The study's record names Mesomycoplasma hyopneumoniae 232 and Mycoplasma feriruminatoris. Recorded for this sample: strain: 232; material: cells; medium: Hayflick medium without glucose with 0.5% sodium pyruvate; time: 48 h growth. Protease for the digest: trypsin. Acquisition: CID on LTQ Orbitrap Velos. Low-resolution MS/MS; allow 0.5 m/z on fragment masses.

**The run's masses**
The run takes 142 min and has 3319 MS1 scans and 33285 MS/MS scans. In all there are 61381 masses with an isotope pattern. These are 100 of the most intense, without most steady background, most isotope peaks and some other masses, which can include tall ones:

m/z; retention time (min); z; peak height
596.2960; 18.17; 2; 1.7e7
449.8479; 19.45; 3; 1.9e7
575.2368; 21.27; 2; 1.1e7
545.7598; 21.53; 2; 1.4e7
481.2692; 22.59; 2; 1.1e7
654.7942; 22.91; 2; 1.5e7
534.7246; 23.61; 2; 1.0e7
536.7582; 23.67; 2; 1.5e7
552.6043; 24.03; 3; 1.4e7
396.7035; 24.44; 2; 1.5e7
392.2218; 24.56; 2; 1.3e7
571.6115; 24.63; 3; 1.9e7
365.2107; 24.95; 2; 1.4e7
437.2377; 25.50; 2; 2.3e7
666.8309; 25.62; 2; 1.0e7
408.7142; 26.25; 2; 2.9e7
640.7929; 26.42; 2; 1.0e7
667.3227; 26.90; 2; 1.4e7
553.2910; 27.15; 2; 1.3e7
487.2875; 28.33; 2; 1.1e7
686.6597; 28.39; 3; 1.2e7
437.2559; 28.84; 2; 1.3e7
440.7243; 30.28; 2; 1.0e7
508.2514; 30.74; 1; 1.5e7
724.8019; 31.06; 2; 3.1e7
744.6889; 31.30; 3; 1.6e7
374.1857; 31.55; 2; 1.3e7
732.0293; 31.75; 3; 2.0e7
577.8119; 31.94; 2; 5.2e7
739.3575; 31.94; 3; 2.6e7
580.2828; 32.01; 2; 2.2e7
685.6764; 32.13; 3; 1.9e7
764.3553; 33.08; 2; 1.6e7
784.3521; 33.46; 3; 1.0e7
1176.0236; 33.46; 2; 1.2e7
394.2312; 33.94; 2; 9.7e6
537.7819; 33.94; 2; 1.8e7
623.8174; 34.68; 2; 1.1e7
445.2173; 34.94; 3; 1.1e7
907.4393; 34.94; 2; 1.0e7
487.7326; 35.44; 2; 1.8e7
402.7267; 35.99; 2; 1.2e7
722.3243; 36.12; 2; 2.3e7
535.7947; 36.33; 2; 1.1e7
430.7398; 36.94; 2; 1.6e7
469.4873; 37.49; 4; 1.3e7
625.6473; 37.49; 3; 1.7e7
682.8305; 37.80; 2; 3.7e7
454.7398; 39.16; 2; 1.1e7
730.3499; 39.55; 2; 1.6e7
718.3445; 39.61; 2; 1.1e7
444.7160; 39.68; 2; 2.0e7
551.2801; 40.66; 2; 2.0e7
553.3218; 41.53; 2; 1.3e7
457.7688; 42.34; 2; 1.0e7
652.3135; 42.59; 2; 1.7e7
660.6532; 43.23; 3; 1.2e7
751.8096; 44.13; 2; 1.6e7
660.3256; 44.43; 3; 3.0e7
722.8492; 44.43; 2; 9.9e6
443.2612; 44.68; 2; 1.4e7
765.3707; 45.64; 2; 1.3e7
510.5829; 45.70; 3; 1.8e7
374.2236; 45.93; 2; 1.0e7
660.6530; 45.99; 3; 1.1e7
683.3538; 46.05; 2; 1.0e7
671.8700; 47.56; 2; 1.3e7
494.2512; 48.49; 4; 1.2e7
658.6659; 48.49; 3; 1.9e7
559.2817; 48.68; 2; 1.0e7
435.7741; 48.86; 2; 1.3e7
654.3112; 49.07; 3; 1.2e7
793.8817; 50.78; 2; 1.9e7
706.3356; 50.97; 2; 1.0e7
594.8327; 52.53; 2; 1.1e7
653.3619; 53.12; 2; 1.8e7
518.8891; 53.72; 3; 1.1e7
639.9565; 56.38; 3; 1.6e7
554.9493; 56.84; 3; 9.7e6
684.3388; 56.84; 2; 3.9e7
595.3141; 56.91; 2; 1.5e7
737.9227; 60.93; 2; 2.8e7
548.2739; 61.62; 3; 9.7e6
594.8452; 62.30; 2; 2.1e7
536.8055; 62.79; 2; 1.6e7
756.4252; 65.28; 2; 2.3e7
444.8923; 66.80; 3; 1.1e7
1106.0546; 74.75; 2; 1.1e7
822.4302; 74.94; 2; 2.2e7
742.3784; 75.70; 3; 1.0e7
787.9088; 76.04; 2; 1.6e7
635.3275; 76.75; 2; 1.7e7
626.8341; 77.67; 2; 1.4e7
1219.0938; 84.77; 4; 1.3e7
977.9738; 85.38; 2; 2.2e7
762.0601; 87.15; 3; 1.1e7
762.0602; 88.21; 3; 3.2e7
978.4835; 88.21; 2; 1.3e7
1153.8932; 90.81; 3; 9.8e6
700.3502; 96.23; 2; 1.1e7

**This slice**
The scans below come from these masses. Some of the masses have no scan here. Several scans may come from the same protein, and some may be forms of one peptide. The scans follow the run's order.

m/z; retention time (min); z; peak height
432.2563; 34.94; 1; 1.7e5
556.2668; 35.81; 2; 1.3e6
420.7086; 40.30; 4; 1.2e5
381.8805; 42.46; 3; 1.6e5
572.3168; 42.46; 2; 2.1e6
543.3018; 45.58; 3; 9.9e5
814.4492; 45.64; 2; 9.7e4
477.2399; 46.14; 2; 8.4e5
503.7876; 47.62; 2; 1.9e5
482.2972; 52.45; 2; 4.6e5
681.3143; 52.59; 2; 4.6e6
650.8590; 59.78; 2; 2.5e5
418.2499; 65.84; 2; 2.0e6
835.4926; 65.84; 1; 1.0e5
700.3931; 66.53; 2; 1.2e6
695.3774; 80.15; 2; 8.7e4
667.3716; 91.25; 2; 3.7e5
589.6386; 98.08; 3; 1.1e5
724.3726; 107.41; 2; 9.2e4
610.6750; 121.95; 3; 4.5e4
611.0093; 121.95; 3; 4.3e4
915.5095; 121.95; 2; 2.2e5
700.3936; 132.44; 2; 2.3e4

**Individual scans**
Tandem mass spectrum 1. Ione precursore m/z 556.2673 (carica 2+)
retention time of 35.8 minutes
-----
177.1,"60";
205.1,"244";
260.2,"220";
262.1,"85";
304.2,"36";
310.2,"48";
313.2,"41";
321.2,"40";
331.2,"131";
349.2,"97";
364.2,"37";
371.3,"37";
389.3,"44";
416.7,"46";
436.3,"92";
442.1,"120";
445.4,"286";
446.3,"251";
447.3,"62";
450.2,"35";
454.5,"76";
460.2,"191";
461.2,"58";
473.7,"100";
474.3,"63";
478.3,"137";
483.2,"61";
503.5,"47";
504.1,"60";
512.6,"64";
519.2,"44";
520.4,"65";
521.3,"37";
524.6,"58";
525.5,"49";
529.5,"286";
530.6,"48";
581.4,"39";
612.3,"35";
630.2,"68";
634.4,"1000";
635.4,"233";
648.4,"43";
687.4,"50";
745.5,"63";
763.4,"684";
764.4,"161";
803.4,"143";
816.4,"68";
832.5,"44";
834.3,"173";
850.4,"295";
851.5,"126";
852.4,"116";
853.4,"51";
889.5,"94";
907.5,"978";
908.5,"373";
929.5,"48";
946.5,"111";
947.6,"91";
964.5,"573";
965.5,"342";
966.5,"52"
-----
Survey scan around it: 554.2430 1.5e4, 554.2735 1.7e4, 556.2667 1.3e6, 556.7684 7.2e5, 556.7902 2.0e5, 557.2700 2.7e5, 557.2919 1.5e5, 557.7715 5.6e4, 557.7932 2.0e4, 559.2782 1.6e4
Interpreted peaks:
177.1: a2+
205.1: b2+
260.2: y2+
262.1: b3+
321.2: a4+
331.2: b4-H2O+
349.2: b4+
371.3: y3-H2O+
389.3: y3+
445.4: y9-H2O++
446.3: y4+
447.3: y4+ isotope
450.2: a5+
460.2: b5-H2O+
461.2: b5-H2O+ isotope
473.7: y10-H2O++
478.3: b5+
634.4: y6+
635.4: y6+ isotope
648.4: b7-H2O+
745.5: y7-H2O+
763.4: y7+
764.4: y7+ isotope
832.5: y8-H2O+
834.3: b9-H2O+
850.4: y8+
851.5: y8+ isotope
852.4: b9+
853.4: b9+ isotope
889.5: y9-H2O+
907.5: y9+
908.5: y9+ isotope
946.5: y10-H2O+
964.5: y10+
Proposed peptide: FGGSESTGELK
Estimated probability: 0.99
Source protein: Hypoxanthine phosphoribosyltransferase (hpt, Q601T4, Mesomycoplasma hyopneumoniae)

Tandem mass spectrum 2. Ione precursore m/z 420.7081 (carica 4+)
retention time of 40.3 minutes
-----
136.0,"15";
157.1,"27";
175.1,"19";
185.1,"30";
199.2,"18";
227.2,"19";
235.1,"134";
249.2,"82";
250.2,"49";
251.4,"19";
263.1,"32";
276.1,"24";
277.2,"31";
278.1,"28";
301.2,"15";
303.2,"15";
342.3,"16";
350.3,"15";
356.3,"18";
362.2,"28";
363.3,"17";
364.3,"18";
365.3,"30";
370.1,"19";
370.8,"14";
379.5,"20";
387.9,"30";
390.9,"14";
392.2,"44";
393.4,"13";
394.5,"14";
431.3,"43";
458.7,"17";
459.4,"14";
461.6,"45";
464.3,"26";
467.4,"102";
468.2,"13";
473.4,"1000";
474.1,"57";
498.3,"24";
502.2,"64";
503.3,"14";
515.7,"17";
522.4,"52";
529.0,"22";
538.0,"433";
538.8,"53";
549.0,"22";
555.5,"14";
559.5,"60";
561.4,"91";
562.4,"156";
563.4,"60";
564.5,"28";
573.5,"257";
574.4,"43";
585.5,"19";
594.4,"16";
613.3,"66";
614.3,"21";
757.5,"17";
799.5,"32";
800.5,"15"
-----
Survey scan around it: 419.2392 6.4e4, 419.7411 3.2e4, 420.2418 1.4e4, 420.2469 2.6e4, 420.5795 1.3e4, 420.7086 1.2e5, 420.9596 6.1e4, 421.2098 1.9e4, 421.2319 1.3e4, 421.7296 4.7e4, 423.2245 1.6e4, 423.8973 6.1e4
Interpreted peaks: no assignments
Proposed peptide: not identified

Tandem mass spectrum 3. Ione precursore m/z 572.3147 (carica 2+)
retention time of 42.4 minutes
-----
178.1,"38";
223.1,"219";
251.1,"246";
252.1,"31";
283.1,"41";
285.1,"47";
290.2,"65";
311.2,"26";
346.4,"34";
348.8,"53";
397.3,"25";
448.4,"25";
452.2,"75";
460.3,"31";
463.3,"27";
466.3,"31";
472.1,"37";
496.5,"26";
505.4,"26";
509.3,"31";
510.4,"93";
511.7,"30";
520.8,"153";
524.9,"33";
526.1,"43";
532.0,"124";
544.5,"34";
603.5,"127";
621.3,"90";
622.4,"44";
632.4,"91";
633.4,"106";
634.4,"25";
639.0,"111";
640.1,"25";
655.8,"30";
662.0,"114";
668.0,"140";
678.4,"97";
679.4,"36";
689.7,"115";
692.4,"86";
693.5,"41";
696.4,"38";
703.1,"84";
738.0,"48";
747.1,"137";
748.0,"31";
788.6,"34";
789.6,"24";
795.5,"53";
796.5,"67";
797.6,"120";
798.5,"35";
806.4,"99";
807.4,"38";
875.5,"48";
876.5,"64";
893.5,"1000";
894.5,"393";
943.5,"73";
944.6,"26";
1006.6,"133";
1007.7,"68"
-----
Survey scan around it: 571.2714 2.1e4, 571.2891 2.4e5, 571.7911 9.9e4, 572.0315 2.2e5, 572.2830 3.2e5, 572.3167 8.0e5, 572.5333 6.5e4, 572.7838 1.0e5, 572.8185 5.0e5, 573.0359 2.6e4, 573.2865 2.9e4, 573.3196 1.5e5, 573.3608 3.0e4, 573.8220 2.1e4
Interpreted peaks:
223.1: a2+
251.1: b2+
452.2: y3+
466.3: b4+
678.4: y5+
679.4: y5+ isotope
692.4: b6+
693.5: b6+ isotope
806.4: y6+
807.4: y6+ isotope
875.5: y7-H2O+
876.5: y7-NH3+
893.5: y7+
894.5: y7+ isotope
1006.6: y8+
1007.7: y8+ isotope
Proposed peptide: HISQILYNR
Estimated probability: 0.99
Source protein: Hypoxanthine phosphoribosyltransferase (hpt, Q601T4, Mesomycoplasma hyopneumoniae)

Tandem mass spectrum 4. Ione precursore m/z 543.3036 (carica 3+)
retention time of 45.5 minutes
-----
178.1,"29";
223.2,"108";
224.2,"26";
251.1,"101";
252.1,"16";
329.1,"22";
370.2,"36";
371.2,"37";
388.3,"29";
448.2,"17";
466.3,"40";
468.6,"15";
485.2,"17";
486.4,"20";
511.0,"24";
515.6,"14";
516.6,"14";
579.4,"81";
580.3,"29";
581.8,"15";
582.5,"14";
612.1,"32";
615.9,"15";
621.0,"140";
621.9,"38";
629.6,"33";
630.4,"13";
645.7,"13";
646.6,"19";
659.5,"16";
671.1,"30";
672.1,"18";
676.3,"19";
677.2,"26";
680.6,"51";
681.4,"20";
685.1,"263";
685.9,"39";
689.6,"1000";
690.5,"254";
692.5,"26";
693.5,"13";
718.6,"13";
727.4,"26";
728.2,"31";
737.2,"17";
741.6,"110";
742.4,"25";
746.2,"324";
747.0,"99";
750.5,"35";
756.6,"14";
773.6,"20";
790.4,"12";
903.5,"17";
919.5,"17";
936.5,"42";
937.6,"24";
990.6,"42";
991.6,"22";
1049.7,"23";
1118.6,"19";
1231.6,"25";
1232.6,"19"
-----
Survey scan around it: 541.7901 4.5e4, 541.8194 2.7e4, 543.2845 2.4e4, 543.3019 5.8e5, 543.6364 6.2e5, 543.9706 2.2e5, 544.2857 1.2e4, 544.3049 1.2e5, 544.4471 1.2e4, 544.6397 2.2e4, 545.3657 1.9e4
Against scan 3, this peptide measures about 484.27 Da heavier. The peaks in common include that scan's b2+, b4+ and b6+. Shifted by that mass: that scan's y3+ to 936.5 (y7+ here).
Interpreted peaks:
223.2: a2+
251.1: b2+
371.2: y3-NH3+
388.3: y3+
466.3: b4+
579.4: b5+
580.3: b5+ isotope
621.0: b10++
685.1: b11++
689.6: y11++
692.5: b6+
693.5: b6+ isotope
741.6: b12++
746.2: y12++
773.6: y6+
936.5: y7+
937.6: y7+ isotope
1049.7: y8+
Proposed peptide: HISQILYNRDQIK
Estimated probability: 0.99
Source protein: Hypoxanthine phosphoribosyltransferase (hpt, Q601T4, Mesomycoplasma hyopneumoniae)

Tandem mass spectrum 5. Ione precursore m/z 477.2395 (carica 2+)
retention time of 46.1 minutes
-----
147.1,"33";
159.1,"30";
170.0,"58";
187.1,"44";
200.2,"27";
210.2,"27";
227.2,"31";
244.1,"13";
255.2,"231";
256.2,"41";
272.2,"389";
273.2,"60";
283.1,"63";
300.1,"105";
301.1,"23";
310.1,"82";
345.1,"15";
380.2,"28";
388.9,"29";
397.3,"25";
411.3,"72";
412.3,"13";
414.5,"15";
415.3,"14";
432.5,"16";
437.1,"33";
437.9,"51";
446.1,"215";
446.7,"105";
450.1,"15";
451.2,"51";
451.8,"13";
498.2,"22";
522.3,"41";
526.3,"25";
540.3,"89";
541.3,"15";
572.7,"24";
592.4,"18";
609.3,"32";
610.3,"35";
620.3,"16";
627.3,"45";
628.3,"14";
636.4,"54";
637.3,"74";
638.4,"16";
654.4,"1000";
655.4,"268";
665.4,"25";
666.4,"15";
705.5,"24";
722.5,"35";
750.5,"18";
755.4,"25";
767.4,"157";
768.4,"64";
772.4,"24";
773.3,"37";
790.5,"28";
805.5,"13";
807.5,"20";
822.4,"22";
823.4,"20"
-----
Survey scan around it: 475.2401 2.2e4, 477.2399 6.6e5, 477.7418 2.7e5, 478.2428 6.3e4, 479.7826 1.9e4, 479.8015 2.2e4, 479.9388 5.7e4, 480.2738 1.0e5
Interpreted peaks:
147.1: y1+
272.2: a2+
300.1: b2+
310.1: y2+
397.3: b3-NH3+
411.3: y3+
412.3: y3+ isotope
522.3: y4-H2O+
526.3: b4-NH3+
540.3: y4+
541.3: y4+ isotope
627.3: b5-NH3+
628.3: b5-NH3+ isotope
636.4: y5-H2O+
637.3: y5-NH3+
638.4: y5-NH3+ isotope
654.4: y5+
655.4: y5+ isotope
767.4: y6+
768.4: y6+ isotope
807.5: b6+
Proposed peptide: WINETYK
Estimated probability: 0.99
Source protein: Hypoxanthine phosphoribosyltransferase (hpt, Q601T4, Mesomycoplasma hyopneumoniae)

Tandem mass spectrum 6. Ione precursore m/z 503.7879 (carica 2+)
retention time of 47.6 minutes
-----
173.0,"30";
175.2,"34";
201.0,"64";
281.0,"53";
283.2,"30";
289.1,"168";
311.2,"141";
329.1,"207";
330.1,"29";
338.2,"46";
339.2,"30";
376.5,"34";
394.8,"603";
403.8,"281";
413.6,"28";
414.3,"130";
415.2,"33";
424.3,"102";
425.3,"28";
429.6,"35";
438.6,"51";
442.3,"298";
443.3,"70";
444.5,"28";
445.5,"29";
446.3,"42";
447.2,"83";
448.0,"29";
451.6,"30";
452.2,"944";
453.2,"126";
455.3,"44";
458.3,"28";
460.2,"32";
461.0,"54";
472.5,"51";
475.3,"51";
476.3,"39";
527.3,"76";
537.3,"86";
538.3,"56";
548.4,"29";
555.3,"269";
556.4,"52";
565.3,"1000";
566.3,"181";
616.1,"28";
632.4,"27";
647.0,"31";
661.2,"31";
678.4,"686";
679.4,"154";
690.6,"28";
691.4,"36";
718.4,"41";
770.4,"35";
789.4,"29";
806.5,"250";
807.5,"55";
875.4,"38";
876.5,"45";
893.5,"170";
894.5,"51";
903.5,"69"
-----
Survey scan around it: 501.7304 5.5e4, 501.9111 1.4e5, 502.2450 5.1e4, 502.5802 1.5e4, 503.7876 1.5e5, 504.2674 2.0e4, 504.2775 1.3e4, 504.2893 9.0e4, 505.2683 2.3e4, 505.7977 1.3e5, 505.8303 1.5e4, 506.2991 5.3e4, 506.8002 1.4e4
Against scan 3, the neutral mass is about 137.05 Da lighter. Recurring here: scan 3's y3+, y5+, y6+ and y7+. Moved by the same mass: that scan's b4+ to 329.1 (b3+ here), b6+ to 555.3 (b5+ here).
Interpreted peaks:
173.0: a2+
175.2: y1+
201.0: b2+
283.2: y4++
289.1: y2+
311.2: b3-H2O+
329.1: b3+
403.8: y6++
414.3: a4+
424.3: b4-H2O+
442.3: b4+
443.3: b4+ isotope
447.2: y7++
452.2: y3+
453.2: y3+ isotope
527.3: a5+
537.3: b5-H2O+
555.3: b5+
556.4: b5+ isotope
565.3: y4+
566.3: y4+ isotope
678.4: y5+
679.4: y5+ isotope
718.4: b6+
789.4: y6-NH3+
806.5: y6+
807.5: y6+ isotope
875.4: y7-H2O+
876.5: y7-NH3+
893.5: y7+
894.5: y7+ isotope
Proposed peptide: ISQILYNR
Estimated probability: 0.99
Source protein: Hypoxanthine phosphoribosyltransferase (hpt, Q601T4, Mesomycoplasma hyopneumoniae)

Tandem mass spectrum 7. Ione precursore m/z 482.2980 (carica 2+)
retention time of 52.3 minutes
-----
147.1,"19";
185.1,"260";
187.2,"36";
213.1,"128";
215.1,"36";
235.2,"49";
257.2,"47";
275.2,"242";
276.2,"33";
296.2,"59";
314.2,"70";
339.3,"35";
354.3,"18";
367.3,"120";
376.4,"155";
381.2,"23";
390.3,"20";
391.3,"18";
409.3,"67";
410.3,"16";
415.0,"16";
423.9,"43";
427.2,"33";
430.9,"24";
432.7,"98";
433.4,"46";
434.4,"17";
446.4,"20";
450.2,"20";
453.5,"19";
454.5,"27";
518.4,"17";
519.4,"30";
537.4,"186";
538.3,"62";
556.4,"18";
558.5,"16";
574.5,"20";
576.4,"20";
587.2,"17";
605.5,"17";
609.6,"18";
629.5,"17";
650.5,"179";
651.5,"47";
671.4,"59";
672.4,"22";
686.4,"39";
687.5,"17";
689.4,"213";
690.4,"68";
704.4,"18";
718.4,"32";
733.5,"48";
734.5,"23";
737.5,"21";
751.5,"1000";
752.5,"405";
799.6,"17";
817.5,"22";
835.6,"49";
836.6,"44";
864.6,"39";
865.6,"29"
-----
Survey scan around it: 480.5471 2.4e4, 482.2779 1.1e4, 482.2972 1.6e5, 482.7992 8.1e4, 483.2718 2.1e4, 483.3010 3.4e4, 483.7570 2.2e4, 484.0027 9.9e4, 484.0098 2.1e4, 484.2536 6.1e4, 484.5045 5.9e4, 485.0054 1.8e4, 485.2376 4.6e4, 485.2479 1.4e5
Interpreted peaks:
147.1: y1+
185.1: a2+
213.1: b2+
257.2: y2-H2O+
275.2: y2+
296.2: b3-H2O+
314.2: b3+
367.3: y6-H2O++
376.4: y6++
390.3: y3+
409.3: b4-H2O+
410.3: b4-H2O+ isotope
427.2: b4+
432.7: y7++
519.4: y4-H2O+
537.4: y4+
538.3: y4+ isotope
574.5: b5+
650.5: y5+
651.5: y5+ isotope
671.4: b6-H2O+
672.4: b6-H2O+ isotope
689.4: b6+
690.4: b6+ isotope
733.5: y6-H2O+
751.5: y6+
752.5: y6+ isotope
817.5: b7+
864.6: y7+
Proposed peptide: VITLFDKK
Estimated probability: 0.99
Source protein: Hypoxanthine phosphoribosyltransferase (hpt, Q601T4, Mesomycoplasma hyopneumoniae)

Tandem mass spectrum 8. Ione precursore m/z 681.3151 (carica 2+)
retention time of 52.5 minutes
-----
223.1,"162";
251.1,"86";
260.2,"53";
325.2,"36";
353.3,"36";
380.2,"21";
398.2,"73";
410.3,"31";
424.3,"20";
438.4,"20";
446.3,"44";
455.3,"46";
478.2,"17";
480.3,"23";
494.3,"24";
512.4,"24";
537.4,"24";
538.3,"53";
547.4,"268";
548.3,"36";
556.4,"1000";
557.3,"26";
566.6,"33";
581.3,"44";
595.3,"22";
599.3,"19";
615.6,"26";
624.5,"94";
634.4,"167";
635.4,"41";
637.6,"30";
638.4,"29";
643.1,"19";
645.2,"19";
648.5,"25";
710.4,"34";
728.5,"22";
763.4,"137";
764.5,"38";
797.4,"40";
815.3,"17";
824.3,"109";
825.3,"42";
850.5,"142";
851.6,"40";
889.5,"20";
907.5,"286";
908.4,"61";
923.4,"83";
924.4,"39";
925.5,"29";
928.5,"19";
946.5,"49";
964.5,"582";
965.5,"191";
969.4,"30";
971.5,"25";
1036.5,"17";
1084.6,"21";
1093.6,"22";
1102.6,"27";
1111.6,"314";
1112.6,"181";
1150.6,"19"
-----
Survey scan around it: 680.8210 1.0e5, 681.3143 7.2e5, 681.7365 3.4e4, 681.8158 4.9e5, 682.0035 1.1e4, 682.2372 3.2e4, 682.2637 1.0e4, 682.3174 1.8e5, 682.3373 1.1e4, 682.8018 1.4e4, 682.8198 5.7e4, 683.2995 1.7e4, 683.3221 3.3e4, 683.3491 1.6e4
Relative to scan 1, the neutral mass is about 250.10 Da heavier. Shared peaks include that scan's y2+, y4+, y6+, y7+, y8+, y9+ and y10+. Shifted by that mass: that scan's b2+ to 455.3 (b4+ here), b3+ to 512.4 (b5+ here), b4+ to 599.3 (b6+ here), b5+ to 728.5 (b7+ here), b9+ to 1102.6 (b11+ here).
Interpreted peaks:
223.1: a2+
251.1: b2+
260.2: y2+
380.2: b3-H2O+
398.2: b3+
446.3: y4+
455.3: b4+
494.3: b5-H2O+
512.4: b5+
547.4: y5+
548.3: y5+ isotope
556.4: y11++
581.3: b6-H2O+
599.3: b6+
634.4: y6+
635.4: y6+ isotope
710.4: b7-H2O+
728.5: b7+
763.4: y7+
764.5: y7+ isotope
797.4: b8-H2O+
815.3: b8+
850.5: y8+
851.6: y8+ isotope
889.5: y9-H2O+
907.5: y9+
908.4: y9+ isotope
946.5: y10-H2O+
964.5: y10+
965.5: y10+ isotope
1084.6: b11-H2O+
1093.6: y11-H2O+
1102.6: b11+
1111.6: y11+
1112.6: y11+ isotope
Proposed peptide: SYFGGSESTGELK
Estimated probability: 0.99
Source protein: Hypoxanthine phosphoribosyltransferase (hpt, Q601T4, Mesomycoplasma hyopneumoniae)

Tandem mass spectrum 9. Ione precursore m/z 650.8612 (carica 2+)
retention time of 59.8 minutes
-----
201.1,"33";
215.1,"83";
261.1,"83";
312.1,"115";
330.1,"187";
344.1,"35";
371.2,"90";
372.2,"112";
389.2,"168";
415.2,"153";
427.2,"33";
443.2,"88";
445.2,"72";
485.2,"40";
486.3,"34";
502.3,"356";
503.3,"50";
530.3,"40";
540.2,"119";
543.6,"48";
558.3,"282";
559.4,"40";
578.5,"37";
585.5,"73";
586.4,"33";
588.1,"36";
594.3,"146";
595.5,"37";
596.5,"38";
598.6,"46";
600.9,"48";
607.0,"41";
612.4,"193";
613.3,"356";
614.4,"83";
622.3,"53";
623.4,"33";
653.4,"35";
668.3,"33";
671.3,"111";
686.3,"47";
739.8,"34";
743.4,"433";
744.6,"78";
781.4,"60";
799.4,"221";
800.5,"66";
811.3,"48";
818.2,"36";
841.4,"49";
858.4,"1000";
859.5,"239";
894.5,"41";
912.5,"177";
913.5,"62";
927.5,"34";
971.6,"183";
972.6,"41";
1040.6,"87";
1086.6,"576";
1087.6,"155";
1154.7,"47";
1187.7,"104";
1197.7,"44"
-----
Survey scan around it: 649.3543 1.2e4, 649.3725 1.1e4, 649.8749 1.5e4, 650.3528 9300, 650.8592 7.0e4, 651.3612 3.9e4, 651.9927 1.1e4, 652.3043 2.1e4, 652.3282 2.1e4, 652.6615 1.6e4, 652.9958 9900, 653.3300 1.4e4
Interpreted peaks:
215.1: b2+
261.1: y2+
312.1: b3-H2O+
330.1: b3+
371.2: y3-H2O+
372.2: y3-NH3+ or y6++
389.2: y3+
415.2: a4+
443.2: b4+
485.2: y4-NH3+
502.3: y4+
503.3: y4+ isotope
530.3: a5+
540.2: b5-H2O+
558.3: b5+
559.4: b5+ isotope
594.3: y10++
612.4: y5-H2O+
613.3: y5-NH3+
614.4: y5-NH3+ isotope
653.4: b6-H2O+
671.3: b6+
743.4: y6+
744.6: y6+ isotope
781.4: b7-H2O+
799.4: b7+
800.5: b7+ isotope
841.4: y7-NH3+
858.4: y7+
859.5: y7+ isotope
894.5: b8-H2O+
912.5: b8+
913.5: b8+ isotope
971.6: y8+
972.6: y8+ isotope
1040.6: b9+
1086.6: y9+
1087.6: y9+ isotope
1154.7: b10+
1187.7: y10+
Proposed peptide: ITDIDIQIQNK
Estimated probability: 0.99
Source protein: Hypoxanthine phosphoribosyltransferase (hpt, Q601T4, Mesomycoplasma hyopneumoniae)

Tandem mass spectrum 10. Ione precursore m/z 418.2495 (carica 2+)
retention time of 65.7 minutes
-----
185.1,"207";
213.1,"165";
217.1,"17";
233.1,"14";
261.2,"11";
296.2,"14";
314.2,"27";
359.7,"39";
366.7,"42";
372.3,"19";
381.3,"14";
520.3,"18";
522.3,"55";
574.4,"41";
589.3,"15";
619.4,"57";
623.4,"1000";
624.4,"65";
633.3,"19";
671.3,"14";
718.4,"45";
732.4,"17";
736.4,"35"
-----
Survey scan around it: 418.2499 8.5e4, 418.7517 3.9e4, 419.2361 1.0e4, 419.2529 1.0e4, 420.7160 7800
Compared with scan 7, this peptide measures about 128.10 Da lighter. The peaks in common include that scan's b2+, b3+ and b5+. Shifted by that mass: scan 7's y5+ to 522.3 (y4+ here), y6+ to 623.4 (y5+ here), y7+ to 736.4 (y6+ here).
Interpreted peaks:
185.1: a2+
213.1: b2+
296.2: b3-H2O+
314.2: b3+
359.7: y6-H2O++
522.3: y4+
574.4: b5+
623.4: y5+
624.4: y5+ isotope
671.3: b6-H2O+
718.4: y6-H2O+
736.4: y6+
Proposed peptide: VITLFDK
Estimated probability: 0.99
Source protein: Hypoxanthine phosphoribosyltransferase (hpt, Q601T4, Mesomycoplasma hyopneumoniae)

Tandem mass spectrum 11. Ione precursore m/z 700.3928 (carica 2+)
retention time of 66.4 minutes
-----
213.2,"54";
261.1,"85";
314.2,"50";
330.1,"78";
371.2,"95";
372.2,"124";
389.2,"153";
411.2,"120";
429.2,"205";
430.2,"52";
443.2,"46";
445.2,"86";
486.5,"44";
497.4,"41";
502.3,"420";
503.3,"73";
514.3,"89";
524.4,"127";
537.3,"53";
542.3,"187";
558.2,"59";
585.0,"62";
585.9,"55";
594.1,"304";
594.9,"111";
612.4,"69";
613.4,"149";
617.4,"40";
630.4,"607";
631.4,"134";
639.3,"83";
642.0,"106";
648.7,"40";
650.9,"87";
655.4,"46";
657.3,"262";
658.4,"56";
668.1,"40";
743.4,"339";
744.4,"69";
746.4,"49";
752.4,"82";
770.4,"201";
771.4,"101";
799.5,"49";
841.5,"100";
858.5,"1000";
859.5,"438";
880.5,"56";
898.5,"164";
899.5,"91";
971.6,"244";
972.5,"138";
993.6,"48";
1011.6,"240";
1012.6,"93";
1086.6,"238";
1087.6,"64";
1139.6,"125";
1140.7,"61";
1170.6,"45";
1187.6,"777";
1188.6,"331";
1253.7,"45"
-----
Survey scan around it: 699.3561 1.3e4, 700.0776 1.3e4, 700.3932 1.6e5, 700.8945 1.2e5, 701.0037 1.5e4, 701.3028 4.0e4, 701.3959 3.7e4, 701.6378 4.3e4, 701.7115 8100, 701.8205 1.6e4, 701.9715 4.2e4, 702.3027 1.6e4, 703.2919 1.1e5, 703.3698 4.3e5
Against scan 9, this peptide measures about 99.06 Da heavier. Recurring here: scan 9's y3+, y4+, y6+, y7+, y8+, y9+, y10+ and y10++. Shifted by that mass: scan 9's b2+ to 314.2 (b3+ here), b3+ to 429.2 (b4+ here), b4+ to 542.3 (b5+ here), b5+ to 657.3 (b6+ here), b6+ to 770.4 (b7+ here).
Interpreted peaks:
213.2: b2+
261.1: y2+
314.2: b3+
371.2: y3-H2O+
372.2: y3-NH3+ or y6++
389.2: y3+
411.2: b4-H2O+
429.2: b4+
430.2: b4+ isotope
486.5: y8++
502.3: y4+
503.3: y4+ isotope
514.3: a5+
524.4: b5-H2O+
542.3: b5+
594.1: y10++
612.4: y5-H2O+
613.4: y5-NH3+
630.4: y5+
631.4: y5+ isotope
639.3: b6-H2O+
642.0: y11-H2O++
650.9: y11++
657.3: b6+
658.4: b6+ isotope
743.4: y6+
744.4: y6+ isotope
752.4: b7-H2O+
770.4: b7+
771.4: b7+ isotope
841.5: y7-NH3+
858.5: y7+
859.5: y7+ isotope
880.5: b8-H2O+
898.5: b8+
899.5: b8+ isotope
971.6: y8+
972.5: y8+ isotope
993.6: b9-H2O+
1011.6: b9+
1012.6: b9+ isotope
1086.6: y9+
1087.6: y9+ isotope
1139.6: b10+
1140.7: b10+ isotope
1170.6: y10-NH3+
1187.6: y10+
1188.6: y10+ isotope
1253.7: b11+
Proposed peptide: VITDIDIQIQNK
Estimated probability: 0.99
Source protein: Hypoxanthine phosphoribosyltransferase (hpt, Q601T4, Mesomycoplasma hyopneumoniae)

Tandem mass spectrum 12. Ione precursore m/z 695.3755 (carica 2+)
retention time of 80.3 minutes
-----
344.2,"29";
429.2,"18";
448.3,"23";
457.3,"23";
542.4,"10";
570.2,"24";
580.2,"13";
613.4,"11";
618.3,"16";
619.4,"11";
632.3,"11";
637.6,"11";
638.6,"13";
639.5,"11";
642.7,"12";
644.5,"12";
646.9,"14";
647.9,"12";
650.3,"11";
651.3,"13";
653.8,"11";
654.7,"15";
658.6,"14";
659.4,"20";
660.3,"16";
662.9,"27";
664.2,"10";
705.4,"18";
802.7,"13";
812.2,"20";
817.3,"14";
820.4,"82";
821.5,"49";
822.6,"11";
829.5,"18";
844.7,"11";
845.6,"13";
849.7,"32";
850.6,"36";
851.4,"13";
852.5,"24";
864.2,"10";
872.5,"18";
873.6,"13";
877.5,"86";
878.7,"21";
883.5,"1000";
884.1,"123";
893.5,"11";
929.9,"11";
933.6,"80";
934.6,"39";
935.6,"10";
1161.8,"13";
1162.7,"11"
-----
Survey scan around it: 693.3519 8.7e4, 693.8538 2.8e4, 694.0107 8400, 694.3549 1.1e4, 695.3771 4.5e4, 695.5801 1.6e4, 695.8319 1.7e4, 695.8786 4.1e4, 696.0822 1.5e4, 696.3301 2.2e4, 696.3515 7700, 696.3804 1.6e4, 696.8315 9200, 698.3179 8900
Interpreted peaks:
344.2: b3+
448.3: y4+
457.3: b4+
570.2: b5+
820.4: y8+
821.5: y8+ isotope
933.6: y9+
934.6: y9+ isotope
Proposed peptide: IDDILDSGITLSK
Estimated probability: 0.90
Source protein: Hypoxanthine phosphoribosyltransferase (hpt, Q601T4, Mesomycoplasma hyopneumoniae)

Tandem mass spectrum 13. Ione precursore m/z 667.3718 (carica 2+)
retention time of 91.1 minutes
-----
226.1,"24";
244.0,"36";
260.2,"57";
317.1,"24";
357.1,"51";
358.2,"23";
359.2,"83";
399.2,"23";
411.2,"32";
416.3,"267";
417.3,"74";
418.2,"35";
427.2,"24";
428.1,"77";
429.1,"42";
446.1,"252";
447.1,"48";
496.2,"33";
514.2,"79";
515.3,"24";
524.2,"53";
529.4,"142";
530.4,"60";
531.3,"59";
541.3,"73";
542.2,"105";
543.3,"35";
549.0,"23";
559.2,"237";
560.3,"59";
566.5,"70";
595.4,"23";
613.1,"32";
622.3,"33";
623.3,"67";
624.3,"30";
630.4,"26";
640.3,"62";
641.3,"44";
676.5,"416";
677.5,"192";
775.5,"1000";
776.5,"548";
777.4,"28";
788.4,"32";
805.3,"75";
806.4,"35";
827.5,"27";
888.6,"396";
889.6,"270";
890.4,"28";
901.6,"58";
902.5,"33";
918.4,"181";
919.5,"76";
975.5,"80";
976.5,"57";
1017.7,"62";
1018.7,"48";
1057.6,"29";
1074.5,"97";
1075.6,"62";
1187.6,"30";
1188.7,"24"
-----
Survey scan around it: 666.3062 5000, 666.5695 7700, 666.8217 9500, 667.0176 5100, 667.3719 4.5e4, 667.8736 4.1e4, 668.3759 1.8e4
Interpreted peaks:
260.2: y2+
317.1: b3+
359.2: y3+
399.2: y4-NH3+
416.3: y4+
417.3: y4+ isotope
428.1: b4-H2O+
446.1: b4+
447.1: b4+ isotope
529.4: y5+
530.4: y5+ isotope
541.3: b5-H2O+
542.2: b5-NH3+
543.3: b5-NH3+ isotope
559.2: b5+
560.3: b5+ isotope
640.3: b6-H2O+
676.5: y6+
677.5: y6+ isotope
775.5: y7+
776.5: y7+ isotope
788.4: b7-NH3+
805.3: b7+
806.4: b7+ isotope
888.6: y8+
889.6: y8+ isotope
918.4: b8+
919.5: b8+ isotope
975.5: b9+
976.5: b9+ isotope
1017.7: y9+
1018.7: y9+ isotope
1057.6: b10-NH3+
1074.5: b10+
1075.6: b10+ isotope
1187.6: b11+
1188.7: b11+ isotope
Proposed peptide: DSNEIVFIGVLK
Estimated probability: 0.99
Source protein: Hypoxanthine phosphoribosyltransferase (hpt, Q601T4, Mesomycoplasma hyopneumoniae)

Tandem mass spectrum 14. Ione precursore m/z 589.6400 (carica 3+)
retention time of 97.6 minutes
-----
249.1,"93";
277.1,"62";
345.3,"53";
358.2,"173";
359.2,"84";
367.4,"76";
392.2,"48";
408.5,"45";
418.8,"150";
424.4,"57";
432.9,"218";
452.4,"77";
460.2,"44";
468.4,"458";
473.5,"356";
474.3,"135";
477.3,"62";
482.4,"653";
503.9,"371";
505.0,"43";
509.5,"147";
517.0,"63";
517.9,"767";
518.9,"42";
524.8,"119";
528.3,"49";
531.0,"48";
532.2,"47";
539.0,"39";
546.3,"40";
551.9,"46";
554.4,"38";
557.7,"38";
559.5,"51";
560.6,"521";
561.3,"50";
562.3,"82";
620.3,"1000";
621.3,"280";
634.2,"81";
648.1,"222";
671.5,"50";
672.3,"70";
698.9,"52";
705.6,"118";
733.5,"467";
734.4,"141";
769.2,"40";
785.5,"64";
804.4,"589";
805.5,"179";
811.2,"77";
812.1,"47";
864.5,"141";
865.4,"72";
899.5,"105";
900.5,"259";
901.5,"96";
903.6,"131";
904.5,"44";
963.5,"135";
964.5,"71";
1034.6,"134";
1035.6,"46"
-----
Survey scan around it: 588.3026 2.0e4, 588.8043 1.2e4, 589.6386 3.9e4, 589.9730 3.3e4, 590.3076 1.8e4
Interpreted peaks:
358.2: y3+
432.9: b6++
452.4: y8++
473.5: y4+ or b7-H2O++
482.4: b7++
517.9: b8++
620.3: y5+ or b4+
648.1: b10++
705.6: b11++
733.5: y6+
734.4: y6+ isotope
804.4: y7+
805.5: y7+ isotope
811.2: b13++
864.5: b6+
865.4: b6+ isotope
903.6: y8+
904.5: y8+ isotope
963.5: b7+
964.5: b7+ isotope
1034.6: b8+
1035.6: b8+ isotope
Proposed peptide: YRNWPFVAIFDPNK
Estimated probability: 0.99
Source protein: Hypoxanthine phosphoribosyltransferase (hpt, Q601T4, Mesomycoplasma hyopneumoniae)

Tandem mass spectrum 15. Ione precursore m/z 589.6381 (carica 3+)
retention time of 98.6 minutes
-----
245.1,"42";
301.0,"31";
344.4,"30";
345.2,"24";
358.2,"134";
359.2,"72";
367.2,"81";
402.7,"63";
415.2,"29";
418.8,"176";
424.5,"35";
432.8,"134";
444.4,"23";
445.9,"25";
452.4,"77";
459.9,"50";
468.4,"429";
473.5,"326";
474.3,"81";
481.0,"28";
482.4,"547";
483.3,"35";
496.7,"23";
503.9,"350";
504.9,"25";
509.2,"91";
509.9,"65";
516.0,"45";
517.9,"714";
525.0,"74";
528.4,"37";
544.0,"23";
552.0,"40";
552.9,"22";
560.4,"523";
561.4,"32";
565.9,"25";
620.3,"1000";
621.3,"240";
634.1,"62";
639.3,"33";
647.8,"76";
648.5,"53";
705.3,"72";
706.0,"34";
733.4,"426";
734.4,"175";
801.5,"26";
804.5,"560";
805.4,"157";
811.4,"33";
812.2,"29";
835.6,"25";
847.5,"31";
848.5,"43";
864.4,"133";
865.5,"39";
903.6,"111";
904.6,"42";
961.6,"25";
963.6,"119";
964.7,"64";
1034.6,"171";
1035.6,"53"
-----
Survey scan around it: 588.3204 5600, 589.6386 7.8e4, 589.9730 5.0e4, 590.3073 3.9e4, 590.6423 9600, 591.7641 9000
The same precursor as scan 14. Shared peaks include scan 14's b7++, b8+, b8++, y3+, y6+, y7+, y8+ and y8++.
Interpreted peaks:
358.2: y3+
367.2: y6++
432.8: b6++
452.4: y8++
473.5: y4+ or b7-H2O++
482.4: b7++
509.2: b8-H2O++ or b8-NH3++
517.9: b8++
620.3: y5+ or b4+
733.4: y6+
734.4: y6+ isotope
804.5: y7+
805.4: y7+ isotope
864.4: b6+
865.5: b6+ isotope
903.6: y8+
904.6: y8+ isotope
963.6: b7+
964.7: b7+ isotope
1034.6: b8+
1035.6: b8+ isotope
Proposed peptide: YRNWPFVAIFDPNK
Estimated probability: 0.99
Source protein: Hypoxanthine phosphoribosyltransferase (hpt, Q601T4, Mesomycoplasma hyopneumoniae)

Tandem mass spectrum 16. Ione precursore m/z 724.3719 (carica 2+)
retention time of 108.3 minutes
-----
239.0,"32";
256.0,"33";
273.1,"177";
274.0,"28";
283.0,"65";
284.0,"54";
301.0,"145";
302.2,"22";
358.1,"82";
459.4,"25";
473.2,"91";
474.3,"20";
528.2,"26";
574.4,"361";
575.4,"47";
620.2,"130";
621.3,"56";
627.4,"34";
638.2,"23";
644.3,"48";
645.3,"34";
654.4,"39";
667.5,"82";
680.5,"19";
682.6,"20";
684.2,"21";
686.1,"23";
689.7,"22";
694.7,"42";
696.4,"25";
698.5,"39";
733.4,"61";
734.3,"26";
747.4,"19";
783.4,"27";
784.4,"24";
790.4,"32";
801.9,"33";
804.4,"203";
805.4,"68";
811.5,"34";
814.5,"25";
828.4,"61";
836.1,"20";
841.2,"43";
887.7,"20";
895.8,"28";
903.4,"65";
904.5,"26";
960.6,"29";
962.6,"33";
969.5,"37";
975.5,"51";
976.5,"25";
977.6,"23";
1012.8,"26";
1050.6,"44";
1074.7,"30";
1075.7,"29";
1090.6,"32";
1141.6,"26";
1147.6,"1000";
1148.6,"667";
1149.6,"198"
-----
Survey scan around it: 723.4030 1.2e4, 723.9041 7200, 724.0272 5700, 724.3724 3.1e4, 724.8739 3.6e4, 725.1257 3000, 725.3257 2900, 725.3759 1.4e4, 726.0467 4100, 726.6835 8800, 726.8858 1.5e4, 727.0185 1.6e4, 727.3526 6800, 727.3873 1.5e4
Compared with scan 15, the neutral mass is about 319.16 Da lighter. Recurring here: that scan's y3+, y6+, y7+ and y8+. Shifted by that mass: scan 15's b7+ to 644.3 (b5+ here).
Interpreted peaks:
273.1: a2+
283.0: b2-H2O+
301.0: b2+
358.1: y3+
473.2: y4+
474.3: y4+ isotope
528.2: b4-NH3+
574.4: y10++
620.2: y5+
621.3: y5+ isotope
627.4: b5-NH3+
644.3: b5+
667.5: y11++
733.4: y6+
734.3: y6+ isotope
804.4: y7+
805.4: y7+ isotope
828.4: b7+
903.4: y8+
904.5: y8+ isotope
975.5: b8+
976.5: b8+ isotope
1050.6: y9+
1090.6: b9+
1147.6: y10+
1148.6: y10+ isotope
Proposed peptide: NWPFVAIFDPNK
Estimated probability: 0.99
Source protein: Hypoxanthine phosphoribosyltransferase (hpt, Q601T4, Mesomycoplasma hyopneumoniae)

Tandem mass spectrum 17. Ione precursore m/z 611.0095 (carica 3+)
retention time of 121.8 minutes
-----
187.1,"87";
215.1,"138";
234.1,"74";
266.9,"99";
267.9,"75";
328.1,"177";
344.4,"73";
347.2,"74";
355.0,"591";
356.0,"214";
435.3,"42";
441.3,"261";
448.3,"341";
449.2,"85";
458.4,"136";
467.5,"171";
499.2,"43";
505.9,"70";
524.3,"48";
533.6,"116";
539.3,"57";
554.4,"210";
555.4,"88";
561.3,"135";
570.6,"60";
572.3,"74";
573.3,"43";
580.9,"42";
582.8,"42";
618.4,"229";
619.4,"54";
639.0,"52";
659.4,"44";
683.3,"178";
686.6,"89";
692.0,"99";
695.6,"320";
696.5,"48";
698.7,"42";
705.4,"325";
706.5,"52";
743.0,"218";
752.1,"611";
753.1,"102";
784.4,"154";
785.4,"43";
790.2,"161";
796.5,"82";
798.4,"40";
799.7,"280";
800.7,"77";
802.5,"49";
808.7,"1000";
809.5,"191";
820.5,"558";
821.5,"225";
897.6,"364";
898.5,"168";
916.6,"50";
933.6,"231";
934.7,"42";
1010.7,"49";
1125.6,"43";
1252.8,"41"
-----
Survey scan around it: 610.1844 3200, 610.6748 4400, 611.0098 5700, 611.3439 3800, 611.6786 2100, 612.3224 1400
Interpreted peaks:
187.1: a2+
215.1: b2+
234.1: y2+
328.1: b3+
347.2: y3+
441.3: b4+
448.3: y4+
458.4: y9-H2O++
467.5: y9++
505.9: b9++
554.4: b5+
555.4: b5+ isotope
561.3: y5+
618.4: y6+
619.4: y6+ isotope
639.0: y12++
686.6: y13-H2O++
692.0: b13++
695.6: y13++
705.4: y7+
706.5: y7+ isotope
752.1: y14++
784.4: b7+
785.4: b7+ isotope
790.2: b15-H2O++
802.5: y8-H2O+
808.7: y15++
820.5: y8+
821.5: y8+ isotope
897.6: b8+
898.5: b8+ isotope
933.6: y9+
934.7: y9+ isotope
1010.7: b9+
1125.6: b10+
Proposed peptide: DVILIDDILDSGITLSK picked at isotope +1
Estimated probability: 0.99
Source protein: Hypoxanthine phosphoribosyltransferase (hpt, Q601T4, Mesomycoplasma hyopneumoniae)

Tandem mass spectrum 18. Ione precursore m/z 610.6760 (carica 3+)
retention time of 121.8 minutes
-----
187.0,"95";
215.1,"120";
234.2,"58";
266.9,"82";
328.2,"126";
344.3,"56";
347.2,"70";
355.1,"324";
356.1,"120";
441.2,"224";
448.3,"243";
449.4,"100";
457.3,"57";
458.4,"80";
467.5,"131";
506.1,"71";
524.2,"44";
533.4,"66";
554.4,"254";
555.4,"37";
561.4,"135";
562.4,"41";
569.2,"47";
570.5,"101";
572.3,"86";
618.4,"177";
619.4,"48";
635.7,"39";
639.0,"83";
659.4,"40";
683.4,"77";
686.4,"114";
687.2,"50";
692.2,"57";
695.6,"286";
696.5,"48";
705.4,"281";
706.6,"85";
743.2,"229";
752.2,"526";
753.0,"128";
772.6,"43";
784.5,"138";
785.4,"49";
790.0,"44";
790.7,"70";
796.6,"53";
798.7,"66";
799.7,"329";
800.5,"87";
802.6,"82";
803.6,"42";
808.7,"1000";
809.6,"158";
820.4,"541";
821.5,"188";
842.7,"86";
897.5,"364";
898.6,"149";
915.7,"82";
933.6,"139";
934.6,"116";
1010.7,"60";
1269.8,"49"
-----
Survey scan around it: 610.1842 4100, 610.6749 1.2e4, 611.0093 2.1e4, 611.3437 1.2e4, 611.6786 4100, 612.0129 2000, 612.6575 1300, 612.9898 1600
Against scan 12, the neutral mass is about 440.27 Da heavier. The peaks in common include scan 12's y4+, y8+ and y9+. Moved by the same mass: that scan's b3+ to 784.5 (b7+ here), b4+ to 897.5 (b8+ here), b5+ to 1010.7 (b9+ here).
Interpreted peaks:
187.0: a2+
215.1: b2+
234.2: y2+
328.2: b3+
347.2: y3+
441.2: b4+
448.3: y4+
458.4: y9-H2O++
467.5: y9++
506.1: b9++
554.4: b5+
555.4: b5+ isotope
561.4: y5+
562.4: y5+ isotope
572.3: y11-H2O++
618.4: y6+
619.4: y6+ isotope
639.0: y12++
686.4: y13-H2O++
692.2: b13++
695.6: y13++
705.4: y7+
706.6: y7+ isotope
752.2: y14++
784.5: b7+
785.4: b7+ isotope
790.0: b15-H2O++
808.7: y15++
820.4: y8+
821.5: y8+ isotope
842.7: b16++
897.5: b8+
898.6: b8+ isotope
933.6: y9+
1010.7: b9+
Proposed peptide: DVILIDDILDSGITLSK
Estimated probability: 0.99
Source protein: Hypoxanthine phosphoribosyltransferase (hpt, Q601T4, Mesomycoplasma hyopneumoniae)

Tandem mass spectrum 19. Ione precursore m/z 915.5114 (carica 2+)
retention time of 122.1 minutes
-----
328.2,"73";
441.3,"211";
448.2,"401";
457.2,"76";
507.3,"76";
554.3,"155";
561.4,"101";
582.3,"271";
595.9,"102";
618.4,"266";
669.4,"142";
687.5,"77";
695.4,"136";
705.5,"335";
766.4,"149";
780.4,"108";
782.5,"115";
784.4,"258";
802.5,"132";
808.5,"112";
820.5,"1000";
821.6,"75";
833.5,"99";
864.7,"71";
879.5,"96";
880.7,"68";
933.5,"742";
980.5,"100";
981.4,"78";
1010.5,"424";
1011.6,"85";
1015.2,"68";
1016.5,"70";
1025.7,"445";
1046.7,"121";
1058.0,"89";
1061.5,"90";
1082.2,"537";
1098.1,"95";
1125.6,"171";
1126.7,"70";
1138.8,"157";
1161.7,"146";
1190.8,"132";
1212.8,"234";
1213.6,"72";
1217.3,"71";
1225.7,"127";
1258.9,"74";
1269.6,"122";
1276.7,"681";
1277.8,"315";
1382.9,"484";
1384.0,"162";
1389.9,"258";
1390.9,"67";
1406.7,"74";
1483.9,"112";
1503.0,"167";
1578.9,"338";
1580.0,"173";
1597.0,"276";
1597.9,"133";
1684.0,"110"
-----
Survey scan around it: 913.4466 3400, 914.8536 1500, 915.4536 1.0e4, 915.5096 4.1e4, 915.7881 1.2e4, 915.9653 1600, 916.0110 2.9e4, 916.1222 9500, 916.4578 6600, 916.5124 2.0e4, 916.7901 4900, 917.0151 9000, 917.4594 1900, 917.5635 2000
Same neutral mass as scan 18, in a different charge state and at about the same time. Recurring here: scan 18's y4+, y5+, y6+, y7+, y8+, y9+, y13++ and y15++.
Interpreted peaks:
328.2: b3+
441.3: b4+
448.2: y4+
554.3: b5+
561.4: y5+
618.4: y6+
669.4: b6+
687.5: y7-H2O+
695.4: y13++
705.5: y7+
766.4: b7-H2O+
784.4: b7+
802.5: y8-H2O+
808.5: y15++
820.5: y8+
821.6: y8+ isotope
879.5: b8-H2O+
880.7: b8-H2O+ isotope
933.5: y9+
1010.5: b9+
1011.6: b9+ isotope
1046.7: y10+
1125.6: b10+
1126.7: b10+ isotope
1161.7: y11+
1212.8: b11+
1213.6: b11+ isotope
1258.9: y12-H2O+
1269.6: b12+
1276.7: y12+
1277.8: y12+ isotope
1382.9: b13+
1384.0: b13+ isotope
1389.9: y13+
1390.9: y13+ isotope
1483.9: b14+
1503.0: y14+
1578.9: b15-H2O+
1580.0: b15-H2O+ isotope
1597.0: b15+
1597.9: b15+ isotope
1684.0: b16+
Proposed peptide: DVILIDDILDSGITLSK
Estimated probability: 0.99
Source protein: Hypoxanthine phosphoribosyltransferase (hpt, Q601T4, Mesomycoplasma hyopneumoniae)

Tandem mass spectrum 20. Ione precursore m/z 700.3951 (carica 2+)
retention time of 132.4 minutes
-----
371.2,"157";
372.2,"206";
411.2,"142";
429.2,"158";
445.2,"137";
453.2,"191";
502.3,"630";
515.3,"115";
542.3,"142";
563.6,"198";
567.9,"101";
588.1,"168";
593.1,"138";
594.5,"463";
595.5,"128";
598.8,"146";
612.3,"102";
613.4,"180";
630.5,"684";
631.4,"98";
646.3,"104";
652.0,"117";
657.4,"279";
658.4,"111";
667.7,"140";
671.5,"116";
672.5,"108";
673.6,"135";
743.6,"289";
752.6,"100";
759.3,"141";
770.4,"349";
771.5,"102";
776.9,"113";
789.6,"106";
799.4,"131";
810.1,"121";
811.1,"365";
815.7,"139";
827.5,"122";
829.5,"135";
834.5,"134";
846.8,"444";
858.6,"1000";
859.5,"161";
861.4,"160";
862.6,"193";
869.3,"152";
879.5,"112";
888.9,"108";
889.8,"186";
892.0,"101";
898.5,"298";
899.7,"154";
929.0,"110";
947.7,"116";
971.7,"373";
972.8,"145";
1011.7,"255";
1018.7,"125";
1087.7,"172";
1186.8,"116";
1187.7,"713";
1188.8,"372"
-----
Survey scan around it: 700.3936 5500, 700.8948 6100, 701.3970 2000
Same precursor as scan 11, but 66 min later. Recurring here: scan 11's b9+, y4+, y5+, y6+, y7+, y8+, y10+ and y10++.
Interpreted peaks:
371.2: y3-H2O+
411.2: b4-H2O+
429.2: b4+
502.3: y4+
542.3: b5+
594.5: y10++
613.4: y5-NH3+
630.5: y5+
631.4: y5+ isotope
657.4: b6+
658.4: b6+ isotope
743.6: y6+
770.4: b7+
771.5: b7+ isotope
858.6: y7+
859.5: y7+ isotope
898.5: b8+
899.7: b8+ isotope
971.7: y8+
972.8: y8+ isotope
1011.7: b9+
1187.7: y10+
1188.8: y10+ isotope
Proposed peptide: VITDIDIQIQNK
Estimated probability: 0.99
Source protein: Hypoxanthine phosphoribosyltransferase (hpt, Q601T4, Mesomycoplasma hyopneumoniae)

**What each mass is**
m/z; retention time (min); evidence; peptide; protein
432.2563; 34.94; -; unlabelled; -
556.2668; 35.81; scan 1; FGGSESTGELK; hpt
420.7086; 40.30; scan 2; unlabelled; -
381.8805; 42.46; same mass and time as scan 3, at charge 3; HISQILYNR; hpt
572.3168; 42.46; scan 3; HISQILYNR; hpt
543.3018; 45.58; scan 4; HISQILYNRDQIK; hpt
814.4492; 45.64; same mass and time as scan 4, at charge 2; HISQILYNRDQIK; hpt
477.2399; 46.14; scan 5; WINETYK; hpt
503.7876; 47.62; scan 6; ISQILYNR; hpt
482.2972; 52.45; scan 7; VITLFDKK; hpt
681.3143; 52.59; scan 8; SYFGGSESTGELK; hpt
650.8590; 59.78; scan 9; ITDIDIQIQNK; hpt
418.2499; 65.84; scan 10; VITLFDK; hpt
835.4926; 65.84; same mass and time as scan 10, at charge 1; VITLFDK; hpt
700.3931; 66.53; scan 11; VITDIDIQIQNK; hpt
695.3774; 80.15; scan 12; IDDILDSGITLSK; hpt
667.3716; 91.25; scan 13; DSNEIVFIGVLK; hpt
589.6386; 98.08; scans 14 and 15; YRNWPFVAIFDPNK; hpt
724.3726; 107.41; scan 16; NWPFVAIFDPNK; hpt
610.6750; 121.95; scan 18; DVILIDDILDSGITLSK; hpt
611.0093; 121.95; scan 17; DVILIDDILDSGITLSK picked at isotope +1; hpt
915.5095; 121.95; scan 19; DVILIDDILDSGITLSK; hpt
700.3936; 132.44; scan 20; VITDIDIQIQNK; hpt

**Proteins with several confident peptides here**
- Scans 1, 3, 4, 5, 6, 7, 8, 9, 10, 11, 12, 13, 14, 15, 16, 17, 18, 19 and 20: 15 peptides of Hypoxanthine phosphoribosyltransferase (hpt, Q601T4, Mesomycoplasma hyopneumoniae). These scans cover residues 5-17, 26-44, 70-111, 126-133 and 165-178 of its 178 residues.